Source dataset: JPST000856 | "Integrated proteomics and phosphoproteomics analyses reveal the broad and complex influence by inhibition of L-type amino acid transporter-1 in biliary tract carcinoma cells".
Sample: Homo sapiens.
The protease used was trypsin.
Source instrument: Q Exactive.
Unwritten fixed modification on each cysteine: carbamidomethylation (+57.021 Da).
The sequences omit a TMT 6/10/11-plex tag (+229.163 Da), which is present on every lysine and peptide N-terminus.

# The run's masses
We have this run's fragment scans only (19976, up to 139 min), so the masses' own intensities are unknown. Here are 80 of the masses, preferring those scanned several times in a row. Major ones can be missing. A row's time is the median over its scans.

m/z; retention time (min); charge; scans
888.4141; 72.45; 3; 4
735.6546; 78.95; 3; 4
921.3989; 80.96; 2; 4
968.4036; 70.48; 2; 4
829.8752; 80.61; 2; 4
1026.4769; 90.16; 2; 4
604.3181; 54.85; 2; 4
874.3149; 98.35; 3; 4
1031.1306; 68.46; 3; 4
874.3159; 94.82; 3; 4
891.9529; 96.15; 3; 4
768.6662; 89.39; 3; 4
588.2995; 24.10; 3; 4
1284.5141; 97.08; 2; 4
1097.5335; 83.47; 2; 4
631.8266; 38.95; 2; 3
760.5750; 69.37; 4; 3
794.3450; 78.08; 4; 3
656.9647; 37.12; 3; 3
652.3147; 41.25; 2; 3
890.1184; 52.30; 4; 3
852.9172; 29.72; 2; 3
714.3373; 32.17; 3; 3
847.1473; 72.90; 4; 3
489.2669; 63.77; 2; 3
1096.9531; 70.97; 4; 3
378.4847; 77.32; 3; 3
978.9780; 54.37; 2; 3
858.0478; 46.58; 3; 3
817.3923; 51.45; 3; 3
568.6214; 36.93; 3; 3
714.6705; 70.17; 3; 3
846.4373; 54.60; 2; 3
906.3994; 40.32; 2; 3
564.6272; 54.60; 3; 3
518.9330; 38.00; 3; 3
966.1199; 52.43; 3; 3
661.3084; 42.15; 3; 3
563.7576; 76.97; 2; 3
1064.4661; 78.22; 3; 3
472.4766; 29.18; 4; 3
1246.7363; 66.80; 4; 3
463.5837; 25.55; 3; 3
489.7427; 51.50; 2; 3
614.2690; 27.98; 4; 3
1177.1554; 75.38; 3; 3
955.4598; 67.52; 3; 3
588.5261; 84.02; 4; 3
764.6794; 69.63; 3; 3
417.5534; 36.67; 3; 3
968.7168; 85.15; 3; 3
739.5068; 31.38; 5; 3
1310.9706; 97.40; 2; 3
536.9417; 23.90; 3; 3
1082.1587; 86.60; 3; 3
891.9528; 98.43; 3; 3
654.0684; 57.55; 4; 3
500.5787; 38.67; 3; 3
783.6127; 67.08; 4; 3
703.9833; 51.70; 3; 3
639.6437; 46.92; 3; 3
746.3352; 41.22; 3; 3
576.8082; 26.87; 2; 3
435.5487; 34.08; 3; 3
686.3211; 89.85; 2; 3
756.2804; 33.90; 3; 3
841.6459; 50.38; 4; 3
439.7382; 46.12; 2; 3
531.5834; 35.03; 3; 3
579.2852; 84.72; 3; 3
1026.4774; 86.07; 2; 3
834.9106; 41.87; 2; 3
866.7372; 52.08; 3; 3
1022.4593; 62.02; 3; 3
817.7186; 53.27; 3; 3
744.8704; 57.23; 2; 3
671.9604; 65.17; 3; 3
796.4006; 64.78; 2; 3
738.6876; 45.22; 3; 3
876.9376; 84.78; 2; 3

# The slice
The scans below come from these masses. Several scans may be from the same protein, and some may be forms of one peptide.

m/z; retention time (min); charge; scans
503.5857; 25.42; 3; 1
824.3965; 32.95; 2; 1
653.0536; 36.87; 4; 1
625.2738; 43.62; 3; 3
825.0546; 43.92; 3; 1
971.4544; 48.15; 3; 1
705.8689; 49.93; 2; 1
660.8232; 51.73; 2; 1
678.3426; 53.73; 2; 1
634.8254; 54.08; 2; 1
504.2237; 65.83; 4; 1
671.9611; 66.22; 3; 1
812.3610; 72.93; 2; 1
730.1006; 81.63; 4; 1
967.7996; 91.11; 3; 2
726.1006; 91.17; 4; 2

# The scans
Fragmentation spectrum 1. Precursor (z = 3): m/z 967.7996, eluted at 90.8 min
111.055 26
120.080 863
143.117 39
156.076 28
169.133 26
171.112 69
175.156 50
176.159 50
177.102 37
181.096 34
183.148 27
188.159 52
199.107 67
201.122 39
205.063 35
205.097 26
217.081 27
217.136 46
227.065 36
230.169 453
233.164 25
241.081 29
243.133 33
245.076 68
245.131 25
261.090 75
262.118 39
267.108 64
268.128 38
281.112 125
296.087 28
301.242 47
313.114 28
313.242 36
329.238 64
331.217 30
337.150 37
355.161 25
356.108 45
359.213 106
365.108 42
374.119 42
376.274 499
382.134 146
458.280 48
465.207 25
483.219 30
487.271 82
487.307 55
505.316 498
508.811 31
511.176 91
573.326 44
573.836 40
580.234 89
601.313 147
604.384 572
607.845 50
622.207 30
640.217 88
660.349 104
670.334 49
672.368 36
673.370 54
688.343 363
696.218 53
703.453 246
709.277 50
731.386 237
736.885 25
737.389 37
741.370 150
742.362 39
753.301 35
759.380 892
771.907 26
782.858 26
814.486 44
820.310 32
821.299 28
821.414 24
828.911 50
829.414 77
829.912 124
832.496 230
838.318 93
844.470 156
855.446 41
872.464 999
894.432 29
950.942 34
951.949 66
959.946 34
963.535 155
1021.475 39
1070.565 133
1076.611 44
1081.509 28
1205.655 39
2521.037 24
Shortlist: {"EQNSALPTSS[+79.9663]QDEELMEVVEK": 0.55, "EQNSALPTS[+79.9663]SQDEELMEVVEK": 0.40}
Localization is not certain.
From: Serine/arginine repetitive matrix protein 2 (SRRM2, Q9UQ35)
Explained peaks for the leading candidate: y(1) at 376.274; y(2) at 505.316; y(3) at 604.384; y(4) at 703.453; y(5) at 832.496; y(6) at 963.535; y(7) at 1076.611; y(8) at 1205.655; b(1) at 359.213; b(2) at 487.271; b(3) at 601.313; b(4) at 688.343; b(5) at 759.380; b(6) at 872.464; b(8) at 1070.565; y(2)-H2O at 487.307; y(5)-H2O at 814.486; b(4)-H2O at 670.334; b(5)-H2O at 741.370; a(1) at 331.217; a(4) at 660.349; a(5) at 731.386; a(6) at 844.470; int(PT-CO) at 171.112; int(PT-H2O) at 181.096; int(PT) at 199.107; int(DE-CO) at 217.081; int(LM-CO) at 217.136; int(DE-H2O) at 227.065; int(EL) at 243.133; int(DE) at 245.076; int(LM) at 245.131; int(ME) at 261.090; int(DEE-H2O) at 356.108; int(DEE) at 374.119; int(PTSS[+79.9663]QD) at 696.218; intact tag at 230.169

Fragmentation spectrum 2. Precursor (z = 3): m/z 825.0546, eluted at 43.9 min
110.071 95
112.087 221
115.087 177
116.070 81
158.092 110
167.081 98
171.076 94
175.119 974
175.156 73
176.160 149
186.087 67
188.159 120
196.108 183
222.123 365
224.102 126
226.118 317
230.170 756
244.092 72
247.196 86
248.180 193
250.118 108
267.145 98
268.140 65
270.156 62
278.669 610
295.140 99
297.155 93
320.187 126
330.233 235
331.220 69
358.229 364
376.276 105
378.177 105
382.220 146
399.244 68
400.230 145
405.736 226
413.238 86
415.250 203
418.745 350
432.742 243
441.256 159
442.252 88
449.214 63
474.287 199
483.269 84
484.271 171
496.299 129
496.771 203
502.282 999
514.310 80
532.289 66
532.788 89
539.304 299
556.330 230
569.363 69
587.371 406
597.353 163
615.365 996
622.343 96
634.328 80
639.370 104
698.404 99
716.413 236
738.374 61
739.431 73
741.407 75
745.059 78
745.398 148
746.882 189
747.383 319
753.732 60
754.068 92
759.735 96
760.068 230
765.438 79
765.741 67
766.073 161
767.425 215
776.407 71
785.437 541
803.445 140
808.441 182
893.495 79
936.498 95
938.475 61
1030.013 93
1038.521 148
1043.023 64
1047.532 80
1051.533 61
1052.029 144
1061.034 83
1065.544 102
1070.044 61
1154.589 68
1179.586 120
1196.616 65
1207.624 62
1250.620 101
Shortlist: {"QGSITS[+79.9663]PQANEQSVT[+79.9663]PQRR": 0.95}
From: Serine/arginine repetitive matrix protein 2 (SRRM2, Q9UQ35)
Explained peaks: y(1) at 175.119; y(2) at 331.220; y(4) at 556.330; y(4)²⁺ at 278.669; b(1) at 358.229; b(2) at 415.250; b(3) at 502.282; b(4) at 615.365; b(5) at 716.413; y(1)-NH3 at 158.092; y(3)-NH3 at 442.252; y(4)-NH3 at 539.304; y(4)-NH3²⁺ at 270.156; y(5)-H3PO4 at 639.370; y(5)-H3PO4²⁺ at 320.187; y(7)-H3PO4²⁺ at 413.238; y(10)-H3PO4 at 1196.616; y(11)-H3PO4²⁺ at 634.328; y(13)-H3PO4²⁺ at 746.882; b(3)-H2O at 484.271; b(4)-H2O at 597.353; b(5)-H2O at 698.404; b(6)-H3PO4 at 785.437; a(1) at 330.233; a(3) at 474.287; a(4) at 587.371; int(AN) at 186.087; int(PQ) at 226.118; int(NE) at 244.092; int(PQA) at 297.155; int(PQR) at 382.220; imm. R-NH3 at 112.087; intact tag at 230.170; y(13)-H3PO4²⁺ iso1 at 747.383

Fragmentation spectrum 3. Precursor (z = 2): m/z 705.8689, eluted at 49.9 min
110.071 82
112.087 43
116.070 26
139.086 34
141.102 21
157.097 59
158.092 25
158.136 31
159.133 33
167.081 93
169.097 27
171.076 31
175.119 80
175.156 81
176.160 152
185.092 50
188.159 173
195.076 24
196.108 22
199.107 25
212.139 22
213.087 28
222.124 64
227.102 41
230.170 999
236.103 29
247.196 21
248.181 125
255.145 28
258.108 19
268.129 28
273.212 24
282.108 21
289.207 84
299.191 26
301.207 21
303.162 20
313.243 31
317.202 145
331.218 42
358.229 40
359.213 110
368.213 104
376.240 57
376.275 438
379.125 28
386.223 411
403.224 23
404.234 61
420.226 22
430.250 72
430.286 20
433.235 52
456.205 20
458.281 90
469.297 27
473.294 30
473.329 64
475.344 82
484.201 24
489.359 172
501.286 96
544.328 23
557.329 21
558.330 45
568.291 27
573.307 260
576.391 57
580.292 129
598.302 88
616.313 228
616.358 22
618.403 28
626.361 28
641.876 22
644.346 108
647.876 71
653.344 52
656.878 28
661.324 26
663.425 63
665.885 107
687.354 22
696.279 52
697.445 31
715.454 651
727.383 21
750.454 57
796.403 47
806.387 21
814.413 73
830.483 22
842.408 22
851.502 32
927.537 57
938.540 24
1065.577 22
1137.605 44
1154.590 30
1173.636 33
Shortlist: {"SS[+79.9663]PDPELK": 0.98}
From: Serine/arginine repetitive matrix protein 2 (SRRM2, Q9UQ35)
Explained peaks: y(1) at 376.275; y(2) at 489.359; y(3) at 618.403; y(4) at 715.454; y(4)²⁺ at 358.229; y(5) at 830.483; y(6) at 927.537; b(1) at 317.202; b(2) at 484.201; b(4) at 696.279; y(4)-H2O at 697.445; b(2)-H3PO4 at 386.223; b(4)-H3PO4 at 598.302; a(1) at 289.207; a(2) at 456.205; precursor-H3PO4²⁺ at 656.878; intact tag at 230.170

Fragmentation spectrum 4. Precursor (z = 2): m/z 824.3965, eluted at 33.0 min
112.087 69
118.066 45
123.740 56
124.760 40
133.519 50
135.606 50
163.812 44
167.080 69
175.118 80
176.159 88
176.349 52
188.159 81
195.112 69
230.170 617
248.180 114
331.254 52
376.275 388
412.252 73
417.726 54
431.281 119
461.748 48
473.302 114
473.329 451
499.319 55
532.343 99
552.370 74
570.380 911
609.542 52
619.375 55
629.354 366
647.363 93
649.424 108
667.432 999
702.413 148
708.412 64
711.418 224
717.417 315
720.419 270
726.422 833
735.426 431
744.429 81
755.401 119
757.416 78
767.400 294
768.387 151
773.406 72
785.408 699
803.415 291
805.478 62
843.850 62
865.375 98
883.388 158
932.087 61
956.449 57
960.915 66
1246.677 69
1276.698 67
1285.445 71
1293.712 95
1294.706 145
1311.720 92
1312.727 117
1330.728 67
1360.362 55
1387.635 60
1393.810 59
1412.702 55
Shortlist: {"SRSSS[+79.9663]S[+79.9663]PPPK": 0.65, "SRSS[+79.9663]SS[+79.9663]PPPK": 0.20, "SRS[+79.9663]SSS[+79.9663]PPPK": 0.10}
Localization is not certain.
From: Serine/arginine repetitive matrix protein 2 (SRRM2, Q9UQ35)
Explained peaks for the leading candidate: y(1) at 376.275; y(2) at 473.329; y(3) at 570.380; y(4) at 667.432; b(2) at 473.302; b(4) at 647.363; y(3)-H2O at 552.370; y(4)-H2O at 649.424; b(4)-H2O at 629.354; b(6)-H3PO4 at 883.388; a(3) at 532.343; a(4) at 619.375; imm. R-NH3 at 112.087; intact tag at 230.170

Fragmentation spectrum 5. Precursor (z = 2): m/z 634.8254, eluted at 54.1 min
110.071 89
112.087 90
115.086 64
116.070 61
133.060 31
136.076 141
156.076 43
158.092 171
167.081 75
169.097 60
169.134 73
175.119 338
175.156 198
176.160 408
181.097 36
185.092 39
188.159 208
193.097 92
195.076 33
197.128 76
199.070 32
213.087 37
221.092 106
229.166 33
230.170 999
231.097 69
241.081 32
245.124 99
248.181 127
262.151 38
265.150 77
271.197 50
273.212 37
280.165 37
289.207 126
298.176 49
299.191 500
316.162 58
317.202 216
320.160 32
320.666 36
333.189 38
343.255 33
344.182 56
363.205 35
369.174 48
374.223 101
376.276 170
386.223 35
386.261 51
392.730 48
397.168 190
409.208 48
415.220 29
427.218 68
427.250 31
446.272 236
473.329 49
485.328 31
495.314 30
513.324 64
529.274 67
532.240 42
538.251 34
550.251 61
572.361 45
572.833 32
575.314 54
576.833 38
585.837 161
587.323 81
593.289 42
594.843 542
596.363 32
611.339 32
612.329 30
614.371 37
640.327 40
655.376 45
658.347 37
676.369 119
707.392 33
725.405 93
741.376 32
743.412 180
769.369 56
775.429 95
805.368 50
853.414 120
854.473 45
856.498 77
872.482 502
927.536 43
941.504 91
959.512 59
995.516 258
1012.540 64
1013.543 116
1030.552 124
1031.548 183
Shortlist: {"S[+79.9663]PVTELASR": 0.99}
From: Serine/arginine repetitive matrix protein 2 (SRRM2, Q9UQ35)
Explained peaks: y(1) at 175.119; y(2) at 262.151; y(3) at 333.189; y(4) at 446.272; y(5) at 575.314; y(7) at 775.429; y(8) at 872.482; b(1) at 397.168; b(3) at 593.289; y(1)-NH3 at 158.092; y(2)-NH3 at 245.124; y(3)-NH3 at 316.162; y(6)-H2O at 658.347; y(8)-H2O at 854.473; b(3)-H3PO4 at 495.314; b(4)-H3PO4 at 596.363; b(5)-H3PO4 at 725.405; b(5)-H2O at 805.368; a(1) at 369.174; precursor-H3PO4²⁺ at 585.837; int(PVT-H2O) at 280.165; int(PVT) at 298.176; int(TEL) at 344.182; int(TELA) at 415.220; int(PVTE) at 427.218; int(PVTELA) at 611.339; imm. R-NH3 at 112.087; intact tag at 230.170

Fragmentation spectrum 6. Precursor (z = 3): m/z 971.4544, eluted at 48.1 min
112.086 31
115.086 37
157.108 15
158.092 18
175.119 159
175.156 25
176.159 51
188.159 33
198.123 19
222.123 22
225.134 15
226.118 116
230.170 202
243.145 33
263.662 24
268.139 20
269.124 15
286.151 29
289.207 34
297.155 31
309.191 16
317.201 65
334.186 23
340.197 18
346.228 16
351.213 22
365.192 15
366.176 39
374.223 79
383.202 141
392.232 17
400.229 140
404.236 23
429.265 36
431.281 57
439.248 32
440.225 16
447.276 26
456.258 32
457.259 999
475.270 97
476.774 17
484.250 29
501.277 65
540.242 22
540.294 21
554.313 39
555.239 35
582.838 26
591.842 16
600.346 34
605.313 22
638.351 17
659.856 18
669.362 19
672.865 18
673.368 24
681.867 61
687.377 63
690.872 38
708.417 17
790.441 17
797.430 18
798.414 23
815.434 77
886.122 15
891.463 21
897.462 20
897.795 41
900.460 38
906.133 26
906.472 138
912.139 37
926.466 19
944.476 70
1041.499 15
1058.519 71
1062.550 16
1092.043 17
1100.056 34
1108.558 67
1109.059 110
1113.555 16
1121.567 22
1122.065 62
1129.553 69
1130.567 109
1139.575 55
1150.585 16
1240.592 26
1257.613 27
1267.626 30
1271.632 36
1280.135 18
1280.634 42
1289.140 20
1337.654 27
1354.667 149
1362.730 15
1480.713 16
Shortlist: {"SGT[+79.9663]PPRQGSITS[+79.9663]PQANEQSVTPQR": 0.85, "SGT[+79.9663]PPRQGSIT[+79.9663]SPQANEQSVTPQR": 0.10}
Localization is not certain.
From: Serine/arginine repetitive matrix protein 2 (SRRM2, Q9UQ35)
Explained peaks for the leading candidate: y(1) at 175.119; y(3) at 400.229; y(4) at 501.277; y(5) at 600.346; y(6) at 687.377; y(7) at 815.434; y(8) at 944.476; y(9) at 1058.519; y(10) at 1129.553; y(11) at 1257.613; y(12) at 1354.667; b(1) at 317.201; b(2) at 374.223; b(3) at 555.239; y(1)-H2O at 157.108; y(1)-NH3 at 158.092; y(2)-NH3 at 286.151; y(3)-NH3 at 383.202; y(4)-NH3 at 484.250; y(6)-H2O at 669.362; y(7)-H2O at 797.430; y(7)-NH3 at 798.414; y(8)-H2O at 926.466; y(9)-NH3 at 1041.499; y(11)-NH3 at 1240.592; y(21)-H3PO4²⁺ at 1130.567; b(3)-H3PO4 at 457.259; b(4)-H3PO4 at 554.313; b(6)-H3PO4²⁺ at 404.236; b(9)-H3PO4²⁺ at 540.294; a(1) at 289.207; a(2) at 346.228; int(PQ-CO) at 198.123; int(PQ) at 226.118; int(PQA) at 297.155; int(PPR) at 351.213; int(PQANE) at 540.242; imm. R-NH3 at 112.086; intact tag at 230.170

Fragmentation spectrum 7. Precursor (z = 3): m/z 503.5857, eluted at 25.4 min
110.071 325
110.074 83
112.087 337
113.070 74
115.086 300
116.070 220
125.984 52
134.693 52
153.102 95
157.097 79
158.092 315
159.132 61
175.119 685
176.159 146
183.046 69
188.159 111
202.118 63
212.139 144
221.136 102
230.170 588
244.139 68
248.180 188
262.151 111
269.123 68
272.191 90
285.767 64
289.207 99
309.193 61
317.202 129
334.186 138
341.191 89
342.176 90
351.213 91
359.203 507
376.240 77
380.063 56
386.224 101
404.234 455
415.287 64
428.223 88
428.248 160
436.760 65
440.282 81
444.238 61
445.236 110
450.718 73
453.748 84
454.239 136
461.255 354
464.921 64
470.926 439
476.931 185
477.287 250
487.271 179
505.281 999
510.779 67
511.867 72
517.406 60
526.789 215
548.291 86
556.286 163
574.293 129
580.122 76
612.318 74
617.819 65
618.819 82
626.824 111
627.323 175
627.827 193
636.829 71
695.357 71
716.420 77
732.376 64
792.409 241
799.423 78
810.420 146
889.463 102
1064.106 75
Shortlist: {"SSTPPRQS[+79.9663]PSR": 0.99}
From: Serine/arginine repetitive matrix protein 2 (SRRM2, Q9UQ35)
Explained peaks: y(1) at 175.119; y(2) at 262.151; y(3) at 359.203; b(1) at 317.202; b(2) at 404.234; b(3) at 505.281; b(6)²⁺ at 428.248; y(1)-NH3 at 158.092; y(2)-H2O at 244.139; y(3)-H2O at 341.191; y(3)-NH3 at 342.176; y(4)-H3PO4 at 428.223; y(5)-H3PO4 at 556.286; y(8)-H3PO4²⁺ at 453.748; b(2)-H2O at 386.224; b(3)-H2O at 487.271; b(8)-H3PO4²⁺ at 526.789; a(1) at 289.207; a(2) at 376.240; a(3) at 477.287; precursor-H3PO4³⁺ at 470.926; int(PPR) at 351.213; imm. R-NH3 at 112.087; intact tag at 230.170

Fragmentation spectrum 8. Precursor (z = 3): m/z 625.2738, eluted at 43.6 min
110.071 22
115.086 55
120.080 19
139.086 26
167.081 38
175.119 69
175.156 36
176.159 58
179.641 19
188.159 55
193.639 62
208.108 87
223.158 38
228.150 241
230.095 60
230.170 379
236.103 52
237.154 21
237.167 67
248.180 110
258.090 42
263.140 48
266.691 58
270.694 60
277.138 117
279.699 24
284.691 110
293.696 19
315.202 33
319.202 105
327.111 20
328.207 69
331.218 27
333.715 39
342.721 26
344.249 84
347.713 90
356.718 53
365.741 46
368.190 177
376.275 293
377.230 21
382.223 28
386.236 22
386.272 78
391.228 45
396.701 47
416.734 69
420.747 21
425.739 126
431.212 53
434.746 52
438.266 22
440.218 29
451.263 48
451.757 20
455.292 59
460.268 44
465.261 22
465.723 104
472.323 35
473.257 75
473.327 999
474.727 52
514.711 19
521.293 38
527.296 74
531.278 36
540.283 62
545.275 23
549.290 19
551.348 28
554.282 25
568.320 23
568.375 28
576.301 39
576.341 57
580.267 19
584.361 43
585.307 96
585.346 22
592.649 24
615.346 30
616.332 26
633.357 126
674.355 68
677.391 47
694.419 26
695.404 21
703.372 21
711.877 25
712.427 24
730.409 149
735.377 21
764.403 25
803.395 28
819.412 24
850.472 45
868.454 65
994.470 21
Shortlist: {"RS[+79.9663]LSGS[+79.9663]S[+79.9663]PCPK": 0.65, "RS[+79.9663]LS[+79.9663]GSS[+79.9663]PCPK": 0.30}
Localization is not certain.
From: Serine/arginine repetitive matrix protein 2 (SRRM2, Q9UQ35)
Explained peaks for the leading candidate: y(1) at 376.275; y(2) at 473.327; y(2)²⁺ at 237.167; y(3) at 633.357; y(4) at 730.409; b(1) at 386.272; b(1)²⁺ at 193.639; b(2)²⁺ at 277.138; y(3)-H2O at 615.346; y(3)-NH3 at 616.332; b(2)-H3PO4 at 455.292; b(2)-H3PO4²⁺ at 228.150; b(3)-H3PO4 at 568.375; b(3)-H3PO4²⁺ at 284.691; b(4)-H2O at 735.377; b(4)-H3PO4²⁺ at 328.207; b(4)-H2O²⁺ at 368.190; b(5)-H3PO4 at 712.427; b(5)-H3PO4²⁺ at 356.718; b(5)-H2O²⁺ at 396.701; b(6)-H3PO4²⁺ at 440.218; int(PC-CO) at 230.095; int(PC) at 258.090; intact tag at 230.170

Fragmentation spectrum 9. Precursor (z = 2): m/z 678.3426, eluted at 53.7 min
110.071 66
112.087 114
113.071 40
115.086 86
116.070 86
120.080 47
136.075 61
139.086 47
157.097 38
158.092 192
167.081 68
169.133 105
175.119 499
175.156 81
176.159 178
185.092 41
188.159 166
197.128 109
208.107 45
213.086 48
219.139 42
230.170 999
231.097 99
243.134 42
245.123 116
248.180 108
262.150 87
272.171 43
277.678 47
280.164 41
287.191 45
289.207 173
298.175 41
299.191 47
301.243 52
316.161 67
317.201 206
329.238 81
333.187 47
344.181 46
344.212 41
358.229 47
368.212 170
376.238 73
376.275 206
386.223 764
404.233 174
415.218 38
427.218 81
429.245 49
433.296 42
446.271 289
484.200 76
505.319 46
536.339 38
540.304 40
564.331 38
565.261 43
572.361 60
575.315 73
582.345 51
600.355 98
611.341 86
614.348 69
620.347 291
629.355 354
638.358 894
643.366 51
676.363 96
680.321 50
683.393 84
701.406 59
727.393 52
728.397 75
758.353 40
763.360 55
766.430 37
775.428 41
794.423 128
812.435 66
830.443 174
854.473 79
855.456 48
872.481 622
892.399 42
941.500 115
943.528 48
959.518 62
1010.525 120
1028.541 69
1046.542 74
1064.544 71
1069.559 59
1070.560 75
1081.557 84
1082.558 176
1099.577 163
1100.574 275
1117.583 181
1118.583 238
Compared with scan 5, this peptide measures about 87.03 Da heavier. The peaks in common include scan 5's y(1), y(2), y(3), y(4), y(5), y(7) and y(8). Shifted by that mass: scan 5's b(1) to 484.200 (b(2) here), b(3) to 680.321 (b(4) here).
Shortlist: {"SS[+79.9663]PVTELASR": 0.98}
From: Serine/arginine repetitive matrix protein 2 (SRRM2, Q9UQ35)
Explained peaks: y(1) at 175.119; y(2) at 262.150; y(3) at 333.187; y(4) at 446.271; y(5) at 575.315; y(6) at 676.363; y(7) at 775.428; y(8) at 872.481; b(1) at 317.201; b(2) at 484.200; b(4) at 680.321; y(1)-NH3 at 158.092; y(2)-NH3 at 245.123; y(3)-NH3 at 316.161; y(4)-NH3 at 429.245; y(8)-H2O at 854.473; y(8)-NH3 at 855.456; y(9)-H3PO4 at 941.500; b(2)-H3PO4 at 386.223; b(4)-H3PO4 at 582.345; b(5)-H3PO4 at 683.393; b(5)-H2O at 763.360; b(6)-H3PO4 at 812.435; b(6)-H2O at 892.399; a(1) at 289.207; precursor-H3PO4²⁺ at 629.355; int(PVT-H2O) at 280.164; int(PVT) at 298.175; int(TEL) at 344.181; int(TELA) at 415.218; int(PVTE) at 427.218; int(PVTEL) at 540.304; int(PVTELA) at 611.341; imm. R-NH3 at 112.087; intact tag at 230.170

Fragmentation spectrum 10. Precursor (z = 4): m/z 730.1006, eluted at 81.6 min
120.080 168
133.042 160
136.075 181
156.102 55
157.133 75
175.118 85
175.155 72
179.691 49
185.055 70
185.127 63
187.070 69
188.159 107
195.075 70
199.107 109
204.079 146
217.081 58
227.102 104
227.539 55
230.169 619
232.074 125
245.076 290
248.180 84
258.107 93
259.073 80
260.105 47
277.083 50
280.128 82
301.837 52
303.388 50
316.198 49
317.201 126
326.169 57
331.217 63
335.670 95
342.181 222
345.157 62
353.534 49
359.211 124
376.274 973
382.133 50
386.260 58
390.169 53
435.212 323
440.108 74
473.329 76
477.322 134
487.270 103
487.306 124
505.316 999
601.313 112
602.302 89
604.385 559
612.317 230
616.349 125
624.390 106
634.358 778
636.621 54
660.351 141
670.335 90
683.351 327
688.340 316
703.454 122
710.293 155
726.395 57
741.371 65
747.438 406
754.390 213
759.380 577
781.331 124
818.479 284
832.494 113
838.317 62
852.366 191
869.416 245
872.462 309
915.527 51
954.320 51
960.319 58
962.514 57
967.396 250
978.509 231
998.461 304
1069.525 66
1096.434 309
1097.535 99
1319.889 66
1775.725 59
Shortlist: {"EQNSALPTS[+79.9663]SQDEELM[+15.9949]EVVEK": 0.35, "EQNSALPTSS[+79.9663]QDEELM[+15.9949]EVVEK": 0.35, "EQNSALPT[+79.9663]SSQDEELM[+15.9949]EVVEK": 0.30}
Localization is not certain.
From: Serine/arginine repetitive matrix protein 2 (SRRM2, Q9UQ35)
Explained peaks for the leading candidate: y(1) at 376.274; y(2) at 505.316; y(3) at 604.385; y(4) at 703.454; y(5) at 832.494; b(1) at 359.211; b(2) at 487.270; b(3) at 601.313; b(4) at 688.340; b(5) at 759.380; b(6) at 872.462; y(2)-H2O at 487.306; y(6)-CH4SO at 915.527; b(4)-H2O at 670.335; b(5)-H2O at 741.371; a(1) at 331.217; a(4) at 660.351; int(ELM[+15.9949]) at 390.169; intact tag at 230.169

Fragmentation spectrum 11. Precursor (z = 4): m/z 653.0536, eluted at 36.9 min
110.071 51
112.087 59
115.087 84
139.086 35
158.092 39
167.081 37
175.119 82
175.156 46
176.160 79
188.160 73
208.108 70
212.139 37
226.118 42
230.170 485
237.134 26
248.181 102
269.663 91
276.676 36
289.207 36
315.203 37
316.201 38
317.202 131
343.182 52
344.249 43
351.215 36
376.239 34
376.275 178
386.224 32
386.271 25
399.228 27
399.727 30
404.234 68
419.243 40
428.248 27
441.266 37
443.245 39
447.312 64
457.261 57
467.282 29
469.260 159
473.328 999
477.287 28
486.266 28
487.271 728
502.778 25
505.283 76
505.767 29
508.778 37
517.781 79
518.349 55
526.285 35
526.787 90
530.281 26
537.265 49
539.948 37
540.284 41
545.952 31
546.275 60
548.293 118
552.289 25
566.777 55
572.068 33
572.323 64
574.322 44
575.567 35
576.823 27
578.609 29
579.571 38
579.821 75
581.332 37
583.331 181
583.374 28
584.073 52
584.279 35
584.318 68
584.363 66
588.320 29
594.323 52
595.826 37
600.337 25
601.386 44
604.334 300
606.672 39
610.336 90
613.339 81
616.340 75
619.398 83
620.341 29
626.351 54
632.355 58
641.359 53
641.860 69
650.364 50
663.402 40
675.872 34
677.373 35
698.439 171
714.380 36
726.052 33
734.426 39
Shortlist: {"SST[+79.9663]PPRQS[+79.9663]PSRSSS[+79.9663]PQPK": 0.15, "SSTPPRQS[+79.9663]PSRS[+79.9663]SS[+79.9663]PQPK": 0.15, "SSTPPRQS[+79.9663]PSRSS[+79.9663]S[+79.9663]PQPK": 0.10, "SSTPPRQS[+79.9663]PS[+79.9663]RSSS[+79.9663]PQPK": 0.10, "something unlisted": 0.50}
Localization is not certain.
From: Serine/arginine repetitive matrix protein 2 (SRRM2, Q9UQ35), if the peptide is right
Explained peaks for the leading candidate: y(1) at 376.275; y(2) at 473.328; y(3) at 601.386; y(4) at 698.439; b(1) at 317.202; b(2) at 404.234; y(3)-H2O at 583.374; y(3)-NH3 at 584.363; y(10)-H3PO4²⁺ at 641.359; b(2)-H2O at 386.224; b(3)-H3PO4 at 487.271; b(4)-H3PO4 at 584.318; b(6)-H3PO4²⁺ at 419.243; a(1) at 289.207; a(2) at 376.239; int(PPR) at 351.215; imm. R-NH3 at 112.087; intact tag at 230.170; y(10)-H3PO4²⁺ iso1 at 641.860

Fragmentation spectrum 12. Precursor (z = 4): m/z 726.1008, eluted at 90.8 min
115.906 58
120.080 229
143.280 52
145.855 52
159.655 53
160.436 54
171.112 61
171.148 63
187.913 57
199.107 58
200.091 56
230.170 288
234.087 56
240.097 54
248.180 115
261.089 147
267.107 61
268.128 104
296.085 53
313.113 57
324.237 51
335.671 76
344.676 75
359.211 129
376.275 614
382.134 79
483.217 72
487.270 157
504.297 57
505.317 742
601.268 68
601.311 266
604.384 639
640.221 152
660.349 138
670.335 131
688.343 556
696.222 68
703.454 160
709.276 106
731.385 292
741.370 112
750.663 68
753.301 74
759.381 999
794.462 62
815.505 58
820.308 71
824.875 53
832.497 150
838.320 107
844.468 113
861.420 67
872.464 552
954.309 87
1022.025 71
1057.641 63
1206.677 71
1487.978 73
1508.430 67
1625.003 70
Shortlist: {"EQNSALPTS[+79.9663]SQDEELMEVVEK": 0.40, "EQNSALPTSS[+79.9663]QDEELMEVVEK": 0.35, "EQNSALPT[+79.9663]SSQDEELMEVVEK": 0.25}
Localization is not certain.
From: Serine/arginine repetitive matrix protein 2 (SRRM2, Q9UQ35)
Explained peaks for the leading candidate: y(1) at 376.275; y(2) at 505.317; y(3) at 604.384; y(4) at 703.454; y(5) at 832.497; b(1) at 359.211; b(2) at 487.270; b(3) at 601.311; b(4) at 688.343; b(5) at 759.381; b(6) at 872.464; b(4)-H2O at 670.335; b(5)-H2O at 741.370; a(4) at 660.349; a(5) at 731.385; a(6) at 844.468; int(PT-CO) at 171.112; int(PT) at 199.107; int(ME) at 261.089; int(PTS[+79.9663]SQD) at 696.222; intact tag at 230.170

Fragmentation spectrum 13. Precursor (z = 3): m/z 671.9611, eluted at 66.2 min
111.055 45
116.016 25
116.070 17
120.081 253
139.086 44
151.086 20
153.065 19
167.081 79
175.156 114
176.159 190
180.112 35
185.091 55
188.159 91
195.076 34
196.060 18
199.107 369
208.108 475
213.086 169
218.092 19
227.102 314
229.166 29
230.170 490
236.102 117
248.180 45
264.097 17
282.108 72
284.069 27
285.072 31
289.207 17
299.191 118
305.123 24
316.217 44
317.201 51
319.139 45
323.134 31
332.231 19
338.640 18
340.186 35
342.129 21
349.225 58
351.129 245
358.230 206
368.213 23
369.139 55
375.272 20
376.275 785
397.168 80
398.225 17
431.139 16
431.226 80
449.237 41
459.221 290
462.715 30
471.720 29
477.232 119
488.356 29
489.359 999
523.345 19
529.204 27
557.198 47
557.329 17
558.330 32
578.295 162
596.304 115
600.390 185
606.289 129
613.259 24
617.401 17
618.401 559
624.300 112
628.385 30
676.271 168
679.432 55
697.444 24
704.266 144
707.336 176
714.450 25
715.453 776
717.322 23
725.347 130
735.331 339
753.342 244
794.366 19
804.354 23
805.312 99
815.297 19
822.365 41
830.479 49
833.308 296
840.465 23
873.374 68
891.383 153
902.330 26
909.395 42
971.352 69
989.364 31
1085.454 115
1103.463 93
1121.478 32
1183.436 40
Compared with scan 3, this peptide measures about 603.14 Da heavier. Recurring here: scan 3's y(1), y(2), y(3), y(4), y(4)²⁺ and y(5).
Shortlist: {"S[+79.9663]CFESS[+79.9663]PDPELK": 0.95}
From: Serine/arginine repetitive matrix protein 2 (SRRM2, Q9UQ35)
Explained peaks: y(1) at 376.275; y(2) at 489.359; y(3) at 618.401; y(4) at 715.453; y(4)²⁺ at 358.230; y(5) at 830.479; b(1) at 397.168; b(2) at 557.198; b(3) at 704.266; b(4) at 833.308; y(3)-H2O at 600.390; y(4)-H2O at 697.444; y(4)-H2O²⁺ at 349.225; b(2)-H3PO4 at 459.221; b(3)-H3PO4 at 606.289; b(4)-H3PO4 at 735.331; b(4)-H2O at 815.297; b(5)-H3PO4 at 822.365; b(5)-H2O at 902.330; b(6)-H3PO4 at 989.364; a(2) at 529.204; a(3) at 676.271; a(4) at 805.312; int(PD-CO) at 185.091; int(PE-CO) at 199.107; int(PD) at 213.086; int(PE) at 227.102; int(PEL) at 340.186; int(DPE) at 342.129; imm. F at 120.081; intact tag at 230.170

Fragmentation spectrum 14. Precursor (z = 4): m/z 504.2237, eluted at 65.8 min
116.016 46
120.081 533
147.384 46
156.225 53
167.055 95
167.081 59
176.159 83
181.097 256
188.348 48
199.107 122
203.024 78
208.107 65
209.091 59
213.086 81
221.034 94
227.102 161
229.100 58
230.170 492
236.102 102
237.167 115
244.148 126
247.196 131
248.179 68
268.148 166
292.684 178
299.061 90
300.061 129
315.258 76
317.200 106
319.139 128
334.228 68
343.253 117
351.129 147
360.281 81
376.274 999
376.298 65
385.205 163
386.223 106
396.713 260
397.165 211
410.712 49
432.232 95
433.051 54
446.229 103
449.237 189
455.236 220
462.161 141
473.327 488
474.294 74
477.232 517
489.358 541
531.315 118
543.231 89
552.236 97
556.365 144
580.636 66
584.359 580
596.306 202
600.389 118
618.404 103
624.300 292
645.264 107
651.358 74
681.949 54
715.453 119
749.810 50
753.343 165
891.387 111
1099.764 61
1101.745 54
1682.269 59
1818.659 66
The same neutral mass as scan 13, in a different charge state and at about the same time. A modification may sit on another residue here, which would move the fragments between the two sites. The peaks in common include that scan's y(1), y(2), y(3) and y(4).
Shortlist: {"SCFES[+79.9663]S[+79.9663]PDPELK": 0.99}
From: Serine/arginine repetitive matrix protein 2 (SRRM2, Q9UQ35)
Explained peaks: y(1) at 376.274; y(2) at 489.358; y(3) at 618.404; y(4) at 715.453; b(1) at 317.200; b(2) at 477.232; b(3) at 624.300; b(4) at 753.343; y(3)-H2O at 600.389; a(2) at 449.237; a(3) at 596.306; imm. F at 120.081; intact tag at 230.170

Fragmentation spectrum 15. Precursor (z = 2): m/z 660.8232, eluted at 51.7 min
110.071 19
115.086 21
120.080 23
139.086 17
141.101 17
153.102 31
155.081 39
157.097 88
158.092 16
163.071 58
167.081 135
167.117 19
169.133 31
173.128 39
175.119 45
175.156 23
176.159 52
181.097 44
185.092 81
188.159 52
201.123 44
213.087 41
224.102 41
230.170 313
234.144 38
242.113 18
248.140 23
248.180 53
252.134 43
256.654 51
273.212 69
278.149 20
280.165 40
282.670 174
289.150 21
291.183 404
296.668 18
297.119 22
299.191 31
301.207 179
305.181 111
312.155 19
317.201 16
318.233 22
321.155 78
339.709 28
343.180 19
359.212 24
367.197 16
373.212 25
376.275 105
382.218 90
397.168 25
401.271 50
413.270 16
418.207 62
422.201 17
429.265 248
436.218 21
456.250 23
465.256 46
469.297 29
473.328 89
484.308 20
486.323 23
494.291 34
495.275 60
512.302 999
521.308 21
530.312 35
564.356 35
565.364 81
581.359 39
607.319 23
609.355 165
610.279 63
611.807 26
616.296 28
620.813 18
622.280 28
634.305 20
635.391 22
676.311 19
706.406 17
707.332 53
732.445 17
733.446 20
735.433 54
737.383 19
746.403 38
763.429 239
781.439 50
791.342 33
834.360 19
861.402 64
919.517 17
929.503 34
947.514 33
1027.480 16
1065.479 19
Shortlist: {"AQT[+79.9663]PPGPSLSG": 0.99}
From: Serine/arginine repetitive matrix protein 2 (SRRM2, Q9UQ35)
Explained peaks: y(2) at 163.071; b(1) at 301.207; b(2) at 429.265; b(3) at 610.279; b(4) at 707.332; b(6) at 861.402; b(3)-H3PO4 at 512.302; b(4)-H3PO4 at 609.355; b(5)-H3PO4 at 706.406; b(6)-H3PO4 at 763.429; b(8)-H3PO4 at 947.514; b(8)-H2O at 1027.480; a(1) at 273.212; a(2) at 401.271; int(GPS-H2O) at 224.102; int(GPS) at 242.113; int(PPG) at 252.134; int(PPGPS) at 436.218; intact tag at 230.170

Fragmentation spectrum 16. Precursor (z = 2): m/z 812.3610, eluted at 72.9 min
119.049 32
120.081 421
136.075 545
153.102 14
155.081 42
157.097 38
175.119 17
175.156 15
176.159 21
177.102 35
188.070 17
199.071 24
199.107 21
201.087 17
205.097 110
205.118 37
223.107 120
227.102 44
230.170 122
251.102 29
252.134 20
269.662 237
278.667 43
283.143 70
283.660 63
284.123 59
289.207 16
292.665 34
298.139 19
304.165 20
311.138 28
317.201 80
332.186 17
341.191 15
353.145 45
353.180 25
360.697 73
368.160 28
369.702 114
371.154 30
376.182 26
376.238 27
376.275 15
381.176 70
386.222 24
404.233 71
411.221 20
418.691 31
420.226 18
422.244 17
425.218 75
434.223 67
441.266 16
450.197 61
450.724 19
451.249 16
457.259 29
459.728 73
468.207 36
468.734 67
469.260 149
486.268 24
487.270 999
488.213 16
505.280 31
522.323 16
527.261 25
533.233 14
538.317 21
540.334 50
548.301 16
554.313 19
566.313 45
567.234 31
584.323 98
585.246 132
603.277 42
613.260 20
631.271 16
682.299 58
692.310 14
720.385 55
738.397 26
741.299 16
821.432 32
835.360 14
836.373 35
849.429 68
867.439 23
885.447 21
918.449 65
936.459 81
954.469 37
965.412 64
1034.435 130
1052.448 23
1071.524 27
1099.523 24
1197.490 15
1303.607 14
Shortlist: {"SST[+79.9663]PPGESYFGVS": 0.95}
From: Serine/arginine repetitive matrix protein 2 (SRRM2, Q9UQ35)
Explained peaks: y(2) at 205.118; b(1) at 317.201; b(2) at 404.233; b(3) at 585.246; b(4) at 682.299; b(6) at 836.373; b(7) at 965.412; b(8) at 1052.448; b(2)-H2O at 386.222; b(3)-H3PO4 at 487.270; b(3)-H2O at 567.234; b(4)-H3PO4 at 584.323; b(6)-H3PO4 at 738.397; b(7)-H3PO4 at 867.439; b(8)-H3PO4 at 954.469; b(8)-H2O at 1034.435; b(9)-H2O at 1197.490; a(1) at 289.207; a(2) at 376.238; int(PG) at 155.081; int(GV) at 157.097; int(FG-CO) at 177.102; int(FG) at 205.097; int(SY-CO) at 223.107; int(SY) at 251.102; int(PPG) at 252.134; int(YF-CO) at 283.143; int(PGE) at 284.123; int(FGV) at 304.165; int(YF) at 311.138; int(YFG) at 368.160; int(PGES) at 371.154; int(PPGE) at 381.176; int(PPGES) at 468.207; int(PPGESY) at 631.271; imm. F at 120.081; imm. Y at 136.075; intact tag at 230.170

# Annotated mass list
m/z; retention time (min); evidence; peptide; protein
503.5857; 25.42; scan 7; SSTPPRQS[+79.9663]PSR; SRRM2
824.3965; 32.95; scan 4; SRSSS[+79.9663]S[+79.9663]PPPK (site uncertain); SRRM2
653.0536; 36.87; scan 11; SST[+79.9663]PPRQS[+79.9663]PSRSSS[+79.9663]PQPK (only a guess); SRRM2, if the peptide is right
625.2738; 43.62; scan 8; RS[+79.9663]LSGS[+79.9663]S[+79.9663]PCPK (site uncertain); SRRM2
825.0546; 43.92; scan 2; QGSITS[+79.9663]PQANEQSVT[+79.9663]PQRR; SRRM2
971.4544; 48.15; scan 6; SGT[+79.9663]PPRQGSITS[+79.9663]PQANEQSVTPQR (site uncertain); SRRM2
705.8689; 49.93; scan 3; SS[+79.9663]PDPELK; SRRM2
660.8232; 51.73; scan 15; AQT[+79.9663]PPGPSLSG; SRRM2
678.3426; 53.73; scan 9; SS[+79.9663]PVTELASR; SRRM2
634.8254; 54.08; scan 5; S[+79.9663]PVTELASR; SRRM2
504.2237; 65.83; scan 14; SCFES[+79.9663]S[+79.9663]PDPELK; SRRM2
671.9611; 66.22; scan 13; S[+79.9663]CFESS[+79.9663]PDPELK; SRRM2
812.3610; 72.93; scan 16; SST[+79.9663]PPGESYFGVS; SRRM2
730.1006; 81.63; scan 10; EQNSALPTS[+79.9663]SQDEELM[+15.9949]EVVEK (site uncertain); SRRM2
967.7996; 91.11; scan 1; EQNSALPTSS[+79.9663]QDEELMEVVEK (site uncertain); SRRM2
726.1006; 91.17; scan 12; EQNSALPTS[+79.9663]SQDEELMEVVEK (site uncertain); SRRM2

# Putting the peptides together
- Scans 1, 2, 3, 4, 5, 6, 7, 8, 9, 10, 12, 13, 14, 15 and 16: 12 peptides of Serine/arginine repetitive matrix protein 2 (SRRM2, Q9UQ35). These scans cover residues 777-787, 815-824, 846-882, 901-911, 1001-1011, 1041-1053, 1102-1111 and 1224-1244 of its 2752 residues. Scan 11 may belong here too.